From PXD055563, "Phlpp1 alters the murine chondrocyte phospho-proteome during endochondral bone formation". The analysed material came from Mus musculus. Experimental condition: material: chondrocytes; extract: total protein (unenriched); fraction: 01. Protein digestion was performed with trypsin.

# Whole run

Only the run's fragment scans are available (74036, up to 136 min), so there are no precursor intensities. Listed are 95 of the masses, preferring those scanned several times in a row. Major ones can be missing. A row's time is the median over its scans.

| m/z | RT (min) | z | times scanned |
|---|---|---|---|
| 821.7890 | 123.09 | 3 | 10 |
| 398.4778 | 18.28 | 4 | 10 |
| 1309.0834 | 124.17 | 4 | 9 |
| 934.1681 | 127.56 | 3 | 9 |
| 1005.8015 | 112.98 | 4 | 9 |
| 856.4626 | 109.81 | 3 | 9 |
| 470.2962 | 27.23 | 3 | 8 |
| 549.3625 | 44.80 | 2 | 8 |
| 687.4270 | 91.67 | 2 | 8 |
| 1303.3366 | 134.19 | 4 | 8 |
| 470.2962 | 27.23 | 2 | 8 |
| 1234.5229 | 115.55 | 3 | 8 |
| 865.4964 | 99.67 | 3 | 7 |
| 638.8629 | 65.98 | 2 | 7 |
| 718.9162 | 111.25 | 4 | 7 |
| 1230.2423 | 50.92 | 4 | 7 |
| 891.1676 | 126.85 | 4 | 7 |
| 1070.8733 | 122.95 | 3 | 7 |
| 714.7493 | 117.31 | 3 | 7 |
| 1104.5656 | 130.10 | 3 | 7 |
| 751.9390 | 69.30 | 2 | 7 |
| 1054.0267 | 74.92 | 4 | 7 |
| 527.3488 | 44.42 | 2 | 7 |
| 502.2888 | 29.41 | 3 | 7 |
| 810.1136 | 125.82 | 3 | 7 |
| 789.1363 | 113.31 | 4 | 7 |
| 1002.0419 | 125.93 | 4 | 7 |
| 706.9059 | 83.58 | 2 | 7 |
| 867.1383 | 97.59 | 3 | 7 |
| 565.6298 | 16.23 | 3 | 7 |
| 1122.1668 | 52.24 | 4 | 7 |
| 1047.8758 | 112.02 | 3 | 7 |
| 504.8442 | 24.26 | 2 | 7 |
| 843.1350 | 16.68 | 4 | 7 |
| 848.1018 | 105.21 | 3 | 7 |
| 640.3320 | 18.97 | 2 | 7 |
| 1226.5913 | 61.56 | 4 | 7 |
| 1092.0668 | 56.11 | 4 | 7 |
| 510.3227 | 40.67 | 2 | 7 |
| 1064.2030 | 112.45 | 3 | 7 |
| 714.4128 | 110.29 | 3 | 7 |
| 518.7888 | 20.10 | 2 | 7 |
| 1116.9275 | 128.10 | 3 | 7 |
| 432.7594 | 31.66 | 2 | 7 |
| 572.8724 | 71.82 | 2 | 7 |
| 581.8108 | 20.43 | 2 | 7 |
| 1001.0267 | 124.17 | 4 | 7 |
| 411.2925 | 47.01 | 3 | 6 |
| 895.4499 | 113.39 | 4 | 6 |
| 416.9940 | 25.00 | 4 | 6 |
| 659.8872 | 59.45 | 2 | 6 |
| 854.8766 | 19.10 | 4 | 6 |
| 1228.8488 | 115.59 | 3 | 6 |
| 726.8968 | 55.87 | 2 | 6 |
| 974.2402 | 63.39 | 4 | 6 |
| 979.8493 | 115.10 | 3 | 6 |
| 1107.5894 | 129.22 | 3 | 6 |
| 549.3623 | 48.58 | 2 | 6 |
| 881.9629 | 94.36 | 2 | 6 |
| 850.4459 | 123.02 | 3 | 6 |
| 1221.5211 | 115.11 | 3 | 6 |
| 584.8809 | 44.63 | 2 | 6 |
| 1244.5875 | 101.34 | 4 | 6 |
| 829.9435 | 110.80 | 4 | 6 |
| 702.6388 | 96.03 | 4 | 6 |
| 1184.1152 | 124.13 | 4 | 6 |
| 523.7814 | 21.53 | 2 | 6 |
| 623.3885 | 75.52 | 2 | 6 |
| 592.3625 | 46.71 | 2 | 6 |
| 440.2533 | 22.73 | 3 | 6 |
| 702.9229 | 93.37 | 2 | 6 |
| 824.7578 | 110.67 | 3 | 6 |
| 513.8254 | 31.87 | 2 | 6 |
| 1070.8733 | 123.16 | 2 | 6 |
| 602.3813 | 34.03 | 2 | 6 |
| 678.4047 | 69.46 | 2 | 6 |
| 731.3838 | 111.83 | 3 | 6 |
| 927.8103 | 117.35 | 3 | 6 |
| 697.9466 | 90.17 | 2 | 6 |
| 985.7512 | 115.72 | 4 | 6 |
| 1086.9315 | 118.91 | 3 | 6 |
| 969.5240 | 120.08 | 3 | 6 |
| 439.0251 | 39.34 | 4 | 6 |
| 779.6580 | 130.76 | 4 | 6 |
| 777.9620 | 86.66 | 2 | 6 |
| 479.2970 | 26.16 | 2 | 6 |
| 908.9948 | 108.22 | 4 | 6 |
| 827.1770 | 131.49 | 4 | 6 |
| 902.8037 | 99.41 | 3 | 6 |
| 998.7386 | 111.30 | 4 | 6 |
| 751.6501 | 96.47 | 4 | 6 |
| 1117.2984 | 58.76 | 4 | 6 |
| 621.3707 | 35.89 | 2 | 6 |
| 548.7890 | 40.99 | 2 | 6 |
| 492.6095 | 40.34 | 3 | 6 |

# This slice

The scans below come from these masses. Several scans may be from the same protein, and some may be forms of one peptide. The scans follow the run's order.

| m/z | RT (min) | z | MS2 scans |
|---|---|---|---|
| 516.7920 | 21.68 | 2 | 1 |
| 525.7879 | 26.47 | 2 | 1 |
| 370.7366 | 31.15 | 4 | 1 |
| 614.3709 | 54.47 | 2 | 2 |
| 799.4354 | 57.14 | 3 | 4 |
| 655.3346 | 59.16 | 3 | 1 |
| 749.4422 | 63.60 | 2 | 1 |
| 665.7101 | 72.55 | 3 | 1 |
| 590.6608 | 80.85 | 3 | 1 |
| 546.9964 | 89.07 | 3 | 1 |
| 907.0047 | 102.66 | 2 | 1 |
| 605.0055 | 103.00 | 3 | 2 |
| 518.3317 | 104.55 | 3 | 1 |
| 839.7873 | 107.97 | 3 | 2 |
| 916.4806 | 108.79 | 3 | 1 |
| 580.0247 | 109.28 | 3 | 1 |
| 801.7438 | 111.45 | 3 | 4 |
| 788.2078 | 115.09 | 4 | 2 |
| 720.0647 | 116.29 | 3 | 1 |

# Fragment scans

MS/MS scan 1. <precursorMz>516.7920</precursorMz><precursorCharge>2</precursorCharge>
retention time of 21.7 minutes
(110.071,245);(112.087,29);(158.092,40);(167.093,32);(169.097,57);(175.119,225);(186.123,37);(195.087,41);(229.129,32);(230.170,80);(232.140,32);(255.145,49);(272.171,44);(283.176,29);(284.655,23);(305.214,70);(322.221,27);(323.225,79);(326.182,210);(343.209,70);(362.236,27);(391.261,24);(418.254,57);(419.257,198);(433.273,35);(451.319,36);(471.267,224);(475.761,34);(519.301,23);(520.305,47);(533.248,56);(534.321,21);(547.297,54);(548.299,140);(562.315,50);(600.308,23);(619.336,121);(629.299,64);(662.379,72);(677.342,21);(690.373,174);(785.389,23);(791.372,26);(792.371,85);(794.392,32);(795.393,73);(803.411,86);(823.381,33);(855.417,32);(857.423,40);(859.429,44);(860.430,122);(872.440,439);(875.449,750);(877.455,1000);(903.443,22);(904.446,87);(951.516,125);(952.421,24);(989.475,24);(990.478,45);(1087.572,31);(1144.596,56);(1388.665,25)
Peak labels:
112.087,Imm-R-NH3
158.092,y1-NH3
175.119,y1
229.129,y2-NH3
305.214,intact tag
326.182,y3-NH3
343.209,y3
362.236,b1
433.273,b2
471.267,y5
534.321,a3
562.315,b3
600.308,y6
619.336,b4
662.379,a5
690.373,b5
Best hit: (+304.21)-GAEGAPAR (99%)

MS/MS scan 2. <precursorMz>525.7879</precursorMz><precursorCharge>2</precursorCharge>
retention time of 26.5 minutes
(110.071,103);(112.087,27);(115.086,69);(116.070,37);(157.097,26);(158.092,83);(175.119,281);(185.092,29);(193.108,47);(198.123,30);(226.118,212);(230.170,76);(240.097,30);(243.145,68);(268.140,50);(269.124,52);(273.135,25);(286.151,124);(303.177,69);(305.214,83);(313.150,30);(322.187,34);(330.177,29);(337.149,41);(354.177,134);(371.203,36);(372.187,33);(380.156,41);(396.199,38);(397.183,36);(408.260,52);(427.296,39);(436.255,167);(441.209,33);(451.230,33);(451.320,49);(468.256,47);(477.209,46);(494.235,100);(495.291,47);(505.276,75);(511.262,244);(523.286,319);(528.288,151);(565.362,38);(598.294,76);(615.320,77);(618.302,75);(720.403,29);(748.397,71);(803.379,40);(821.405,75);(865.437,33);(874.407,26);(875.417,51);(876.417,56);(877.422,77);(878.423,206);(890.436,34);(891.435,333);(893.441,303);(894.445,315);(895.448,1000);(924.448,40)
Peak labels:
112.087,Imm-R-NH3
158.092,y1-NH3
175.119,y1
226.118,PAG internal
286.151,y3-NH3
303.177,y3
305.214,intact tag
313.150,SQP internal
354.177,QPAG internal
408.260,a1
436.255,b1
495.291,a2
505.276,b2-H2O
511.262,y5-NH3
523.286,b2
528.288,y5
598.294,y6-NH3
615.320,y6
720.403,a4
748.397,b4
Best hit: (+304.21)-MSQPAGR (80%) or anything else (20%)

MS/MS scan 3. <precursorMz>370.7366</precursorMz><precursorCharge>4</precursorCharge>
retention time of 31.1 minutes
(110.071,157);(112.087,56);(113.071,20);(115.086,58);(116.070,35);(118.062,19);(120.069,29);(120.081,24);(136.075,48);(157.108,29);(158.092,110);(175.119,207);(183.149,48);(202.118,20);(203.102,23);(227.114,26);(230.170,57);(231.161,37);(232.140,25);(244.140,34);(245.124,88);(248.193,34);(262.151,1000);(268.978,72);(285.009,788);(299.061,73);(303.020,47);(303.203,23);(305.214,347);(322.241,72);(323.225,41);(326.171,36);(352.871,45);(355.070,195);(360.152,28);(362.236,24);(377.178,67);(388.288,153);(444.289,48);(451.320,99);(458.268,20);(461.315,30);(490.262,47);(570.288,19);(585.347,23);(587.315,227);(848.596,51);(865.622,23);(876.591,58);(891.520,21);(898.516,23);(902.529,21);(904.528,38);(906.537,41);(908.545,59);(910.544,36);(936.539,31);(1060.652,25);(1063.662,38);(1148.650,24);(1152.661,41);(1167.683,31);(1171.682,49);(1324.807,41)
Peak labels:
112.087,Imm-R-NH3
157.108,y1-H2O
158.092,y1-NH3
175.119,y1
231.161,b1²⁺
244.140,y2-H2O
245.124,y2-NH3
262.151,y2
305.214,intact tag
326.171,PLD internal
360.152,y3-NH3
377.178,y3
461.315,b1
490.262,y4
570.288,y5-NH3
587.315,y5
865.622,a2
876.591,b2-NH3
Best hit: (+304.21)-RK(+304.21)PLDSR (99%)

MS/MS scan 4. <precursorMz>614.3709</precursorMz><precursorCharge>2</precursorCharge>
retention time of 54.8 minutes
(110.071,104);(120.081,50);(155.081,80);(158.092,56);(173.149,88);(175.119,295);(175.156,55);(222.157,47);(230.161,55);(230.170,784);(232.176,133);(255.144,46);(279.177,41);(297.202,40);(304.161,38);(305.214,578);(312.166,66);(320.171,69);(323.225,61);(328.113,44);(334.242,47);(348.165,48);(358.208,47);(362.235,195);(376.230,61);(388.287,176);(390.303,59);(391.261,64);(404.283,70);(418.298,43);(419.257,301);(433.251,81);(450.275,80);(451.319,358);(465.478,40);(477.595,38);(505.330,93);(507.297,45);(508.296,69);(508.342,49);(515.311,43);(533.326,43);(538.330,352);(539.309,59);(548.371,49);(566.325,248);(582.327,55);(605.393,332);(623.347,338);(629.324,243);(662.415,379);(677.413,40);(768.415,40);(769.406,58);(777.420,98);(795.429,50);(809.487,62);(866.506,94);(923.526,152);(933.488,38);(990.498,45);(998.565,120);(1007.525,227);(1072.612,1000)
Peak labels:
120.081,Imm-F
305.214,intact tag
334.242,a1
362.235,b1
391.261,a2
419.257,b2
451.319,y1
508.342,y2
538.330,a3
566.325,b3
605.393,y3
623.347,b4
662.415,y4
777.420,b6
809.487,y5
866.506,y6
Best hit: (+304.21)-GGFGPGK(+304.21) (99%)

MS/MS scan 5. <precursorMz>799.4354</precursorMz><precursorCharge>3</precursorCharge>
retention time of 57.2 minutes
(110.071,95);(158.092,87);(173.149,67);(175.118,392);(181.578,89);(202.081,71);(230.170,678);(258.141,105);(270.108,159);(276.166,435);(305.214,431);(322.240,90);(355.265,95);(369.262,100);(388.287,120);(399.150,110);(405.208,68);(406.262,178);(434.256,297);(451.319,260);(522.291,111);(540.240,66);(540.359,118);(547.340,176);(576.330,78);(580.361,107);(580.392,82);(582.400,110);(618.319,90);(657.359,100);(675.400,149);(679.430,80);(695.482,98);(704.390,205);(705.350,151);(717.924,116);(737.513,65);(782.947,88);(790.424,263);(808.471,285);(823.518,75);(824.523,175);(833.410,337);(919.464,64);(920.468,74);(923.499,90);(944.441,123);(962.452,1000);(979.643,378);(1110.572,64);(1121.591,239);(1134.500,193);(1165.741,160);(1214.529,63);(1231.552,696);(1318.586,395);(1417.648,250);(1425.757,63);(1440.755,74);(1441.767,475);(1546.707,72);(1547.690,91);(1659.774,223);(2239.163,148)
Peak labels:
158.092,y1-NH3
175.118,y1
202.081,SN internal
270.108,PGD internal
276.166,y2
305.214,intact tag
369.262,b1²⁺
399.150,PGDE internal
405.208,y3
618.319,y5
705.350,y6
717.924,b8²⁺
737.513,b1
833.410,y7
944.441,y8-H2O
962.452,y8
979.643,b3
1134.500,y10
1165.741,b5
1214.529,y11-NH3
1231.552,y11
1318.586,y12
1417.648,y13
1546.707,y14
1659.774,y15
Best hit: (+304.21)-K(+304.21)LEVSPGDEQSNVETR (99%)

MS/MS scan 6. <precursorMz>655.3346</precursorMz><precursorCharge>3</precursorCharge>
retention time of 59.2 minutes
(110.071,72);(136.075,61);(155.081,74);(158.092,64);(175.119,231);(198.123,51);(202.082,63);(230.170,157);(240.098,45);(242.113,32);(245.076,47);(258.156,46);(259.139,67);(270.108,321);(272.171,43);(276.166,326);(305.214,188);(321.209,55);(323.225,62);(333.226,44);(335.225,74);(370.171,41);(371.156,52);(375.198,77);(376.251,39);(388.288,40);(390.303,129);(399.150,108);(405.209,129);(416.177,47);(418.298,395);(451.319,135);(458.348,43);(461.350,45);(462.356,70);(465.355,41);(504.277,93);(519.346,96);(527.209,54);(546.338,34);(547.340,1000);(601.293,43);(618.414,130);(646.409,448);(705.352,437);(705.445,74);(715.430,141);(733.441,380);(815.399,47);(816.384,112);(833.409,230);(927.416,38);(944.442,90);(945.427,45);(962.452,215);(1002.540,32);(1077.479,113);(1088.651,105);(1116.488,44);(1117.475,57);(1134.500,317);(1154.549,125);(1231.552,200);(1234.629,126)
Compared with scan 5, this peptide measures about 432.30 Da lighter. The peaks in common include that scan's y1, y2, y3, y6, y7, y8, y10 and y11. Moved by the same mass: scan 5's b3 to 547.340 (b2 here), b5 to 733.441 (b4 here).
Peak labels:
155.081,PG internal
158.092,y1-NH3
175.119,y1
202.082,SN internal
242.113,SPG internal
245.076,DE internal
258.156,y2-H2O
259.139,y2-NH3
270.108,PGD internal
276.166,y2
305.214,intact tag
390.303,a1
399.150,PGDE internal
405.209,y3
418.298,b1
504.277,y4
519.346,a2
527.209,PGDEQ internal
547.340,b2
601.293,y5-NH3
618.414,a3
646.409,b3
705.352,y6
705.445,a4
715.430,b4-H2O
733.441,b4
815.399,y7-H2O
816.384,y7-NH3
833.409,y7
944.442,y8-H2O
945.427,y8-NH3
962.452,y8
1002.540,b7
1077.479,y9
1116.488,y10-H2O
1117.475,y10-NH3
1134.500,y10
1231.552,y11
Best hit: (+304.21)-LEVSPGDEQSNVETR (99%)

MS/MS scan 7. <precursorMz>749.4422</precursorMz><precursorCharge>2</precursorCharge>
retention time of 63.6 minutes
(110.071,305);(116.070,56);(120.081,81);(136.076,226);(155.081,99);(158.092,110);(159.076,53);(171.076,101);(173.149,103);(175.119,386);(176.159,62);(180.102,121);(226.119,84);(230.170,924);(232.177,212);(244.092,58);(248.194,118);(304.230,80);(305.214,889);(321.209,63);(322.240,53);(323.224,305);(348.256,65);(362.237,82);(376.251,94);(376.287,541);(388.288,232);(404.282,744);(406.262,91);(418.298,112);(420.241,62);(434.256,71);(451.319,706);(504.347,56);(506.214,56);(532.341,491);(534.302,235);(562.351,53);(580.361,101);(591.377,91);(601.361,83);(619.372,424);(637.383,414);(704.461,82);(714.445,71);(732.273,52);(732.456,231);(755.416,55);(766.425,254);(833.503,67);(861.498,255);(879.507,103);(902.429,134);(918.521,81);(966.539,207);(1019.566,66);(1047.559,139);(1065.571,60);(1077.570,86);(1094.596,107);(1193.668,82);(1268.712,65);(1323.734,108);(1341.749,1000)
Peak labels:
305.214,intact tag
376.287,a1
404.282,b1
451.319,y1
504.347,a2
532.341,b2
562.351,y2-H2O
580.361,y2
591.377,a3
601.361,b3-H2O
619.372,b3
637.383,y3
704.461,a4
714.445,b4-H2O
732.456,b4
766.425,y4
833.503,a5
861.498,b5
879.507,y5
918.521,b6
966.539,y6
1019.566,a7
1047.559,b7
1077.570,y7-NH3
1094.596,y7
Best hit: (+304.21)-VQSLEGEK(+304.21) (99%)

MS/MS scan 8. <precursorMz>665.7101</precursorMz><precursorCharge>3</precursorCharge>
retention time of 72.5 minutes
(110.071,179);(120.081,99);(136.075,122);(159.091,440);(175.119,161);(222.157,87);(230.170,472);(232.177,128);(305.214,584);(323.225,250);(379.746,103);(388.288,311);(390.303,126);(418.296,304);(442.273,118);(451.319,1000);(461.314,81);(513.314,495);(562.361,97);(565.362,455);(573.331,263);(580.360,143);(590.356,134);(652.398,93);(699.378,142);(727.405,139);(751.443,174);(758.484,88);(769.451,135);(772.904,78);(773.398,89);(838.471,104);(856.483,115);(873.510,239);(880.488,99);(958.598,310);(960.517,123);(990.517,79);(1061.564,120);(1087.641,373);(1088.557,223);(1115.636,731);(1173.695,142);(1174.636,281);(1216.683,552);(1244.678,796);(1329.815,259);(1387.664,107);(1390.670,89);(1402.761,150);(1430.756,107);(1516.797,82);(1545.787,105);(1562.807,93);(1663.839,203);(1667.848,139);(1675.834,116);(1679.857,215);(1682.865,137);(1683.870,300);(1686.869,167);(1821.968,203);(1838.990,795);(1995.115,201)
Peak labels:
159.091,Imm-W
305.214,intact tag
451.319,y1
461.314,b1
562.361,a2
565.362,y2
573.331,b2-NH3
590.356,b2
751.443,y3
769.451,b4-NH3
772.904,b10²⁺
773.398,b10²⁺+i
856.483,b5-NH3
873.510,b5
880.488,y4
1087.641,a7
1115.636,b7
1216.683,a8
1244.678,b8
1402.761,a9
1430.756,b9
1516.797,y10-H2O
1995.115,precursor
Best hit: (+304.21)-REPVSLEEWNK(+304.21) (99%)

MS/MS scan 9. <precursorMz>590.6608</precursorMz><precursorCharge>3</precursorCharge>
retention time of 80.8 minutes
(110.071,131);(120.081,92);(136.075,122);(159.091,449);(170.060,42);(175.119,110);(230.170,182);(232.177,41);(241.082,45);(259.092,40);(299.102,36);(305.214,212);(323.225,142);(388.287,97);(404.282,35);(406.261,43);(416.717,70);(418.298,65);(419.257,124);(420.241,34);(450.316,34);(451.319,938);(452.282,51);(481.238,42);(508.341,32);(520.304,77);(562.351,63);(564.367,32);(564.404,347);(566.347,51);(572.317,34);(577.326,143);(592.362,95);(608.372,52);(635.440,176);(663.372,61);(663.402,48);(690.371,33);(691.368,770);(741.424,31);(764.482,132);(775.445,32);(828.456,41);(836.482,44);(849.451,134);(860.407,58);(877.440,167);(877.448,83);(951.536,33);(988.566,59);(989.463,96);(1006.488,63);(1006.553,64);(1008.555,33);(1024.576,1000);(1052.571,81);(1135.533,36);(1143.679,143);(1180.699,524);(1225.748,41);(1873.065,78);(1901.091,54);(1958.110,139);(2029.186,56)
Peak labels:
159.091,Imm-W
241.082,EE-H2O internal
259.092,EE internal
305.214,intact tag
419.257,b1
451.319,y1
520.304,b2
564.404,y2
577.326,b3
635.440,y3
663.372,a4
691.368,b4
764.482,y4
849.451,a5
877.448,b5
989.463,b6-NH3
1006.488,b6
1135.533,b7
Best hit: (+304.21)-NTGNWEEALK(+304.21) (99%)

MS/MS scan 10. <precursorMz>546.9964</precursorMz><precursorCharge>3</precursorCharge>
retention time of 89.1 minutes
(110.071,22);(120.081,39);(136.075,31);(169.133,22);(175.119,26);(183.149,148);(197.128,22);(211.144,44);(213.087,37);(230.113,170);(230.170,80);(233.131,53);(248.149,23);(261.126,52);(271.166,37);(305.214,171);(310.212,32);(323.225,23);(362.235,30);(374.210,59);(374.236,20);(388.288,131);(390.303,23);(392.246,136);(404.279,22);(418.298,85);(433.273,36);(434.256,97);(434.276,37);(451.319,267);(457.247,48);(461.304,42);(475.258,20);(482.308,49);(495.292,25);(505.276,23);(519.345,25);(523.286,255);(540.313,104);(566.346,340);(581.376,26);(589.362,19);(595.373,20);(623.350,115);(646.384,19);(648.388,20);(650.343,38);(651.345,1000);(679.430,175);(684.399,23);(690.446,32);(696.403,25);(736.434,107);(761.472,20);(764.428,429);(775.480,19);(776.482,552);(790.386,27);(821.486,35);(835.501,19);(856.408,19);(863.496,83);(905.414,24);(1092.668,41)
Peak labels:
169.133,VP-CO internal
183.149,PL-CO internal
197.128,VP internal
211.144,PL internal
305.214,intact tag
310.212,IVP internal
392.246,b1
451.319,y1
495.292,a2
505.276,b2-H2O
523.286,b2
566.346,y2
623.350,a3
651.345,b3
679.430,y3
736.434,a4
764.428,b4
776.482,y4
835.501,a5
863.496,b5
Best hit: (+304.21)-SMQIVPLDK(+304.21) (99%)

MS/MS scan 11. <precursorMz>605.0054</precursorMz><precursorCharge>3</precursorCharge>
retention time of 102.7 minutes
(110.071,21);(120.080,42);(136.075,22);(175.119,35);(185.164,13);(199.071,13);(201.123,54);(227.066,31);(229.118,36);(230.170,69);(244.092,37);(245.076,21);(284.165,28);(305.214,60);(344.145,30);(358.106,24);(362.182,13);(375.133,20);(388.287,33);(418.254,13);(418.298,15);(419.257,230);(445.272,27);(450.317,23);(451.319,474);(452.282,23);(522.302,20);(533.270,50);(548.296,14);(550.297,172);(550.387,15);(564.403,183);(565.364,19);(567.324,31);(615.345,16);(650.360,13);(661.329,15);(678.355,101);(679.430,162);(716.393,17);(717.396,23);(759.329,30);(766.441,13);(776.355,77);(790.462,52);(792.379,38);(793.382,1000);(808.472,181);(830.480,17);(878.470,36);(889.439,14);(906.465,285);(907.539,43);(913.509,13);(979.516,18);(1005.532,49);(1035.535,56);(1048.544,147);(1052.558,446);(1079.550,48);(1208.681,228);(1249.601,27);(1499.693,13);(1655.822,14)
Peak labels:
201.123,DL-CO internal
227.066,ED-H2O internal
229.118,DL internal
244.092,QD internal
245.076,ED internal
305.214,intact tag
344.145,VED internal
375.133,MQD internal
419.257,b1
445.272,y5-H2O²⁺
451.319,y1
522.302,a2
533.270,b2-NH3
550.297,b2
564.403,y2
650.360,a3
661.329,b3-NH3
678.355,b3
679.430,y3
776.355,b4-NH3
790.462,y4-H2O
793.382,b4
808.472,y4
878.470,a5
889.439,b5-NH3
906.465,b5
907.539,y5
1005.532,b6
1249.601,b8
Best hit: (+304.21)-NMQDLVEDLK(+304.21) (99%)

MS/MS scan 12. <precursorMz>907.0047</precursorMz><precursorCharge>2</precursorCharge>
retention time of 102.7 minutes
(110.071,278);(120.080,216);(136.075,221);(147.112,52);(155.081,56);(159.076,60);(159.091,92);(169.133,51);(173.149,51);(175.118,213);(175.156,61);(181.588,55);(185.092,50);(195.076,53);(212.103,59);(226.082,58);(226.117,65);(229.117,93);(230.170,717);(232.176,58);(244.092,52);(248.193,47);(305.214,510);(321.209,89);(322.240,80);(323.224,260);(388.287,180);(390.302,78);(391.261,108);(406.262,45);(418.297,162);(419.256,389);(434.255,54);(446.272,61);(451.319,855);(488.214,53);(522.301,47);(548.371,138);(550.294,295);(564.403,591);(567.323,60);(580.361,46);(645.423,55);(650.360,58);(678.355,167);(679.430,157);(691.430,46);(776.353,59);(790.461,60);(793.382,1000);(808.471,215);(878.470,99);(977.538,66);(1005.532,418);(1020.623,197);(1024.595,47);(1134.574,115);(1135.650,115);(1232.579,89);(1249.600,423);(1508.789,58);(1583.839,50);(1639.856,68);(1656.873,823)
The same neutral mass as scan 11, in a different charge state and at about the same time. The peaks in common include that scan's b3, b4, b6, b8, y1, y2, y3 and y4.
Peak labels:
229.117,DL internal
244.092,QD internal
305.214,intact tag
391.261,a1
419.256,b1
451.319,y1
488.214,MQDL internal
522.301,a2
550.294,b2
564.403,y2
650.360,a3
678.355,b3
679.430,y3
776.353,b4-NH3
790.461,y4-H2O
793.382,b4
808.471,y4
977.538,a6
1005.532,b6
1020.623,y6
1134.574,b7
1135.650,y7
1232.579,b8-NH3
1249.600,b8
Best hit: (+304.21)-NMQDLVEDLK(+304.21) (99%)

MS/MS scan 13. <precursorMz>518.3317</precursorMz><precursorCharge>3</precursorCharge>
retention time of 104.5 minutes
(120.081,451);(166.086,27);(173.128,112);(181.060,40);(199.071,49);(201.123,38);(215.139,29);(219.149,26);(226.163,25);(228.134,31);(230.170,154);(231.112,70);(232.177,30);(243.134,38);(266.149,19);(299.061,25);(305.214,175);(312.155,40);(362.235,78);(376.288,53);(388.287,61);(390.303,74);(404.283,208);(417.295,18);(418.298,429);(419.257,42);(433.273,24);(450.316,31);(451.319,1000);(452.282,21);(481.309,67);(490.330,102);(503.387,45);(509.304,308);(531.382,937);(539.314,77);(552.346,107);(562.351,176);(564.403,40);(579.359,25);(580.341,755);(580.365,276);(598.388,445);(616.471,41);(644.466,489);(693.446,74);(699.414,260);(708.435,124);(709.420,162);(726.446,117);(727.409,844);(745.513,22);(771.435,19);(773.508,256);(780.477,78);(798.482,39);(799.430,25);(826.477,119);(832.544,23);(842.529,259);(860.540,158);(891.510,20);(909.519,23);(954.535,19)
Peak labels:
173.128,SL-CO internal
201.123,SL internal
215.139,IE-CO internal
226.163,y1²⁺
243.134,IE internal
305.214,intact tag
390.303,a1
418.298,b1
451.319,y1
503.387,a2
531.382,b2
562.351,y2-H2O
580.365,y2
616.471,a3
644.466,b3
693.446,y3
745.513,a4
773.508,b4
780.477,y4
832.544,a5
842.529,b5-H2O
860.540,b5
891.510,y5-H2O
909.519,y5
Best hit: (+304.21)-LLIESLEK(+304.21) (99%)
Probable co-eluting peptide: (+304.21)-GFAFVQFK(+304.21) [z=3] - b2 509.304, b3 580.341, y2 598.388, y3 726.446, b4 727.409, b5 826.477, b6 954.535

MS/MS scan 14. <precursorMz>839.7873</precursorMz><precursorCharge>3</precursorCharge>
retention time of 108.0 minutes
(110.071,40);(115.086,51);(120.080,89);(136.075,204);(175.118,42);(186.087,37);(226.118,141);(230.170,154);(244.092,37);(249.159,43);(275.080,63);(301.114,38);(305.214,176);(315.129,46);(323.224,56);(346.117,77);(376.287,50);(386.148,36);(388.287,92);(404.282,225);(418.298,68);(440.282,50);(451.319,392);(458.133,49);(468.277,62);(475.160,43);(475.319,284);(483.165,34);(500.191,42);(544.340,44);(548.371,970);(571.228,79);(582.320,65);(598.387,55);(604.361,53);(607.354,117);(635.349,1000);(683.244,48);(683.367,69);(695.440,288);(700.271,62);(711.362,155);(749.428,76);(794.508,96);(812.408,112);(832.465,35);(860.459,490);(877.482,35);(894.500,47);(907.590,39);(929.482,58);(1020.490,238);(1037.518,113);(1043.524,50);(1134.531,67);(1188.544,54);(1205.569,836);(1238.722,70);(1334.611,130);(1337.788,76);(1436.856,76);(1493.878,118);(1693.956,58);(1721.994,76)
Peak labels:
120.080,Imm-F
136.075,Imm-Y
186.087,NA internal
226.118,PQ internal
275.080,C(+57.02)N internal
305.214,intact tag
315.129,NAE internal
346.117,C(+57.02)NA internal
376.287,a1
386.148,C(+57.02)PQ internal
404.282,b1
451.319,y1
475.160,C(+57.02)NAE internal
475.319,b2
500.191,PQC(+57.02)N internal
548.371,y2
571.228,PQC(+57.02)NA internal
607.354,a3
635.349,b3
695.440,y3
700.271,PQC(+57.02)NAE internal
749.428,y10²⁺
794.508,y4
832.465,a5
860.459,b5
907.590,y5
1020.490,b6
1134.531,b7
1188.544,b8-NH3
1205.569,b8
1334.611,b9
Best hit: (+304.21)-VAC(+57.02)PQC(+57.02)NAEYLIVFPK(+304.21) (99%)

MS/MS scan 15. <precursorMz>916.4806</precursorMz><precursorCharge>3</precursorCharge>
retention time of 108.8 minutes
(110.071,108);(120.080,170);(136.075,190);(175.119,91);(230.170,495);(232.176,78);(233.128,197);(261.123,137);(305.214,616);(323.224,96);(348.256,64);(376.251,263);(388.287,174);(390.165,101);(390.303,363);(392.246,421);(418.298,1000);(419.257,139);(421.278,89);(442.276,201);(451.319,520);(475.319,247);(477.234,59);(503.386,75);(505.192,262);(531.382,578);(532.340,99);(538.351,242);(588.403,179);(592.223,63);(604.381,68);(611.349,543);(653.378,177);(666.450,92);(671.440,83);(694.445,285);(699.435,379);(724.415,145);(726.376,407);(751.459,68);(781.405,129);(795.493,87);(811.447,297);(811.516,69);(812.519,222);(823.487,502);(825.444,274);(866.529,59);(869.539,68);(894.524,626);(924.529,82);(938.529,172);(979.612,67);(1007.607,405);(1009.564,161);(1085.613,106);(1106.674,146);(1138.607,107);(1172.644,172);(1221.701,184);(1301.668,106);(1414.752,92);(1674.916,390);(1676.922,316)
Peak labels:
120.080,Imm-F
136.075,Imm-Y
305.214,intact tag
390.165,PYE internal
392.246,b1
421.278,PPLL internal
451.319,y1
505.192,PYED internal
538.351,y2
653.378,y3
671.440,a4
699.435,b4
724.415,y4
811.447,y5
812.519,b5
869.539,b6
924.529,y6
1085.613,b8
1172.644,b9
1414.752,b11-H2O
Best hit: (+304.21)-SPPLLGSESPYEDFLSADSK(+304.21) (99%)

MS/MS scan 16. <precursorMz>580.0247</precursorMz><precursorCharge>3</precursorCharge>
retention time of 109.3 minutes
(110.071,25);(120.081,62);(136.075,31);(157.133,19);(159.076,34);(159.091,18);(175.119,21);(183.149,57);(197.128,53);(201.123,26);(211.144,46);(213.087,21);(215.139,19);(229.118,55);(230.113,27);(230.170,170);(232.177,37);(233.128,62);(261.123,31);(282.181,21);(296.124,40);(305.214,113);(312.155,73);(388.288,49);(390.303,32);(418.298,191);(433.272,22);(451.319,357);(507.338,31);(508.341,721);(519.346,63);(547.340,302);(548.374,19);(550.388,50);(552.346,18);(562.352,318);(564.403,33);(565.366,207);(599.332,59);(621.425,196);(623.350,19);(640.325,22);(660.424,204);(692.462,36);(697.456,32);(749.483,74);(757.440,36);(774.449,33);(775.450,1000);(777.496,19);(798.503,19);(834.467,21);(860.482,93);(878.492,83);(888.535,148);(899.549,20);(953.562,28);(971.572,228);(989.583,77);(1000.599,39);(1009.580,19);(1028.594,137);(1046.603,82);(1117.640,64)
Peak labels:
159.076,TG internal
197.128,LT-H2O internal
201.123,ID-CO internal
215.139,LT internal
229.118,ID internal
230.113,TGA internal
305.214,intact tag
390.303,a1
418.298,b1
451.319,y1
508.341,y2
519.346,a2
547.340,b2
621.425,y3
660.424,b3
692.462,y4
749.483,y5
757.440,b4-H2O
775.450,b4
888.535,b5
971.572,b6-H2O
989.583,b6
1028.594,b7-H2O
1046.603,b7
1117.640,b8
Best hit: (+304.21)-LEIDLTGALGK(+304.21) (99%)

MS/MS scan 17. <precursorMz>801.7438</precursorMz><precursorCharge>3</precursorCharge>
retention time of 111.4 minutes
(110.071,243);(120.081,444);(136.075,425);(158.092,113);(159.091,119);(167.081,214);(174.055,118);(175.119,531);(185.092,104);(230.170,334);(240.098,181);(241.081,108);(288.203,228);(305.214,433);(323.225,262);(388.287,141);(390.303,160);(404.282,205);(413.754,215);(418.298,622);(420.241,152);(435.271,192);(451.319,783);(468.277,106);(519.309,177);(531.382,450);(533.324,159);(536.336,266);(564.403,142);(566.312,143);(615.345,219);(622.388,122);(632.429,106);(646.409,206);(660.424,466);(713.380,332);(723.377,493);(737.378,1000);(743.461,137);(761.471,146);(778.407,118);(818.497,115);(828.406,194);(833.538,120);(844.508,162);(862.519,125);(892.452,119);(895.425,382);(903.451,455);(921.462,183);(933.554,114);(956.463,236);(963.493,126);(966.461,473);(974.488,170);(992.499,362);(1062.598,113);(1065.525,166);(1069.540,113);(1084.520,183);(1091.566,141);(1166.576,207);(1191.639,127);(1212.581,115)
Peak labels:
120.081,Imm-F
158.092,y1-NH3
175.119,y1
288.203,y2
305.214,intact tag
390.303,a1
418.298,b1
435.271,y3
531.382,b2
566.312,y4
632.429,a3
660.424,b3
713.380,y5
743.461,b4-H2O
761.471,b4
828.406,y6
844.508,b5-H2O
862.519,b5
933.554,b6
956.463,y7
1062.598,b7
1084.520,y8
1191.639,b8
1212.581,y9
Best hit: (+304.21)-LLETTAEEQQQDFMFLR (99%)

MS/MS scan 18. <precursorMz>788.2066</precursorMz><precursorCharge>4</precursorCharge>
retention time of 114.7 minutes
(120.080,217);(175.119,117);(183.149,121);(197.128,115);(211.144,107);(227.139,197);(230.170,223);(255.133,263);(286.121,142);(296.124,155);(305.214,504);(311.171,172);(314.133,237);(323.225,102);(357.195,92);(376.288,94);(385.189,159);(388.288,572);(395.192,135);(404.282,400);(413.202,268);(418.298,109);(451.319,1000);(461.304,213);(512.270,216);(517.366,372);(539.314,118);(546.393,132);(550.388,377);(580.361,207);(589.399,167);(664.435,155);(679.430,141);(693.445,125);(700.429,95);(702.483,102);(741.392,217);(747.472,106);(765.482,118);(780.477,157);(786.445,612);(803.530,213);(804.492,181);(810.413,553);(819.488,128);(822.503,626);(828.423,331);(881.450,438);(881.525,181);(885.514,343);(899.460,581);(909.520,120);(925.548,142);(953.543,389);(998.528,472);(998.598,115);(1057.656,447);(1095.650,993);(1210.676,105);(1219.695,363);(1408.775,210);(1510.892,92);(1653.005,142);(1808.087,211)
Peak labels:
120.080,Imm-F
305.214,intact tag
451.319,y1
539.314,b2
580.361,y2
589.399,GVK(+304.21) internal
693.445,y3
741.392,b4
810.413,b5-H2O
828.423,b5
881.450,b6-H2O
899.460,b6
909.520,y5
998.528,b7
1653.005,y9
Best hit: (+304.21)-SFAMSAVITEGVK(+304.21)PTLSELEK(+304.21) (99%)
Probable co-eluting peptide: (+304.21)-VIFTGMPTDPLVGEQVVVR [z=3] - y1 175.119, b2 517.366, b3 664.435, b4 765.482, y7 786.445, b5 822.503, y8 885.514, b6 953.543, y9 998.598, y10 1095.650, y11 1210.676, y13 1408.775

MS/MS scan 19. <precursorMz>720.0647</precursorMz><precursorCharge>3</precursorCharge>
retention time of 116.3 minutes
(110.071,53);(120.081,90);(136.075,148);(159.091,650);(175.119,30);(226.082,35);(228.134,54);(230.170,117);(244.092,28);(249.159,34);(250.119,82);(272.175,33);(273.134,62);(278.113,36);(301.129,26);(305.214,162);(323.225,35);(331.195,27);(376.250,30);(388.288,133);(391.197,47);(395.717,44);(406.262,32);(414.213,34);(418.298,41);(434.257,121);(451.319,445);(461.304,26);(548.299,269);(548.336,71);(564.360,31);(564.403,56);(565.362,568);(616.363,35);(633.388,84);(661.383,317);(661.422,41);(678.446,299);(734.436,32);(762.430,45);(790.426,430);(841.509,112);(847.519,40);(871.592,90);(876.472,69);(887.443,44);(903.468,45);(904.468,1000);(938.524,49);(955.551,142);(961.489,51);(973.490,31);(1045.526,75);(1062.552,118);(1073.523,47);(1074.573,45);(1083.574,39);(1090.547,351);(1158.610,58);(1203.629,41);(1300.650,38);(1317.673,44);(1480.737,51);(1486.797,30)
Peak labels:
136.075,Imm-Y
159.091,Imm-W
226.082,EN-H2O internal
228.134,NL internal
244.092,EN internal
250.119,NY-CO internal
273.134,NW-CO internal
278.113,NY internal
301.129,NW internal
305.214,intact tag
391.197,LNY internal
406.262,a1
414.213,NWL internal
434.257,b1
451.319,y1
548.299,b2
548.336,y2-NH3
565.362,y2
633.388,a3
661.383,b3
661.422,y3-NH3
678.446,y3
762.430,a4
790.426,b4
841.509,y4
876.472,a5
887.443,b5-NH3
904.468,b5
938.524,y5-NH3
955.551,y5
1062.552,a6
1073.523,b6-NH3
1090.547,b6
1203.629,b7
1300.650,b8-NH3
1317.673,b8
1480.737,b9
Best hit: (+304.21)-ENLENWLNYLNK(+304.21) (99%)

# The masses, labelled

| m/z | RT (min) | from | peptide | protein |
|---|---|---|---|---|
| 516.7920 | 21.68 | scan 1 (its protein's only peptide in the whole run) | (+304.21)-GAEGAPAR | Zdhhc24 (rests on one peptide) |
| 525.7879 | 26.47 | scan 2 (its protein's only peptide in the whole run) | (+304.21)-MSQPAGR (uncertain) | Rap1gap2, if the peptide is right (rests on one peptide) |
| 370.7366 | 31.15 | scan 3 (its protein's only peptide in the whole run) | (+304.21)-RK(+304.21)PLDSR | Nacc1 (or a close relative) (rests on one peptide) |
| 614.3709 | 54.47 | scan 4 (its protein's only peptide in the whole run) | (+304.21)-GGFGPGK(+304.21) | Fus (rests on one peptide) |
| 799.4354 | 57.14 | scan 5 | (+304.21)-K(+304.21)LEVSPGDEQSNVETR | Gnl3 |
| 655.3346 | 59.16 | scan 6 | (+304.21)-LEVSPGDEQSNVETR | Gnl3 |
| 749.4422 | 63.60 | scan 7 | (+304.21)-VQSLEGEK(+304.21) | Map1b |
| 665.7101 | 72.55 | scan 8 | (+304.21)-REPVSLEEWNK(+304.21) | Tbc1d15 |
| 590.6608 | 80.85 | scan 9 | (+304.21)-NTGNWEEALK(+304.21) | Trmt10c |
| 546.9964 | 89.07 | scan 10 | (+304.21)-SMQIVPLDK(+304.21) | Gnl3 |
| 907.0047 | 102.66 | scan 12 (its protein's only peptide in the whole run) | (+304.21)-NMQDLVEDLK(+304.21) | KRT6B of Homo sapiens (or a close relative), a contaminant (rests on one peptide) |
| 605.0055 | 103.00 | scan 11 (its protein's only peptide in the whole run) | (+304.21)-NMQDLVEDLK(+304.21) | KRT6B of Homo sapiens (or a close relative), a contaminant (rests on one peptide) |
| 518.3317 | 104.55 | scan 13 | (+304.21)-LLIESLEK(+304.21) | Tbc1d15 |
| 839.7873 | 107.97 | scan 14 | (+304.21)-VAC(+57.02)PQC(+57.02)NAEYLIVFPK(+304.21) | Marchf5 |
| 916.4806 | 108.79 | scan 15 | (+304.21)-SPPLLGSESPYEDFLSADSK(+304.21) | Map1b |
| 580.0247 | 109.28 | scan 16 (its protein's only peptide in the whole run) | (+304.21)-LEIDLTGALGK(+304.21) | Ttc27 (rests on one peptide) |
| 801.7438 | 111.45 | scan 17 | (+304.21)-LLETTAEEQQQDFMFLR | Trmt10c |
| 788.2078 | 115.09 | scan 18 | (+304.21)-SFAMSAVITEGVK(+304.21)PTLSELEK(+304.21) | Supt5h |
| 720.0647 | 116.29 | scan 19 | (+304.21)-ENLENWLNYLNK(+304.21) | Gnl3 |

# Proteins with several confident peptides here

- Scans 5, 6, 10 and 19: 4 peptides of Guanine nucleotide-binding protein-like 3 (Gnl3, Q8CI11). These scans cover residues 91-106, 184-195 and 286-294 of its 538 residues.
- Scans 7 and 15: 2 peptides of Microtubule-associated protein 1B (Map1b, P14873). These scans cover residues 1395-1414 and 1766-1773 of its 2464 residues.
- Scans 8 and 13: 2 peptides of TBC1 domain family member 15 (Tbc1d15, Q9CXF4). These scans cover residues 172-179 and 297-307 of its 671 residues.
- Scans 9 and 17: 2 peptides of tRNA methyltransferase 10 homolog C (Trmt10c, Q3UFY8). These scans cover residues 160-176 and 360-369 of its 414 residues.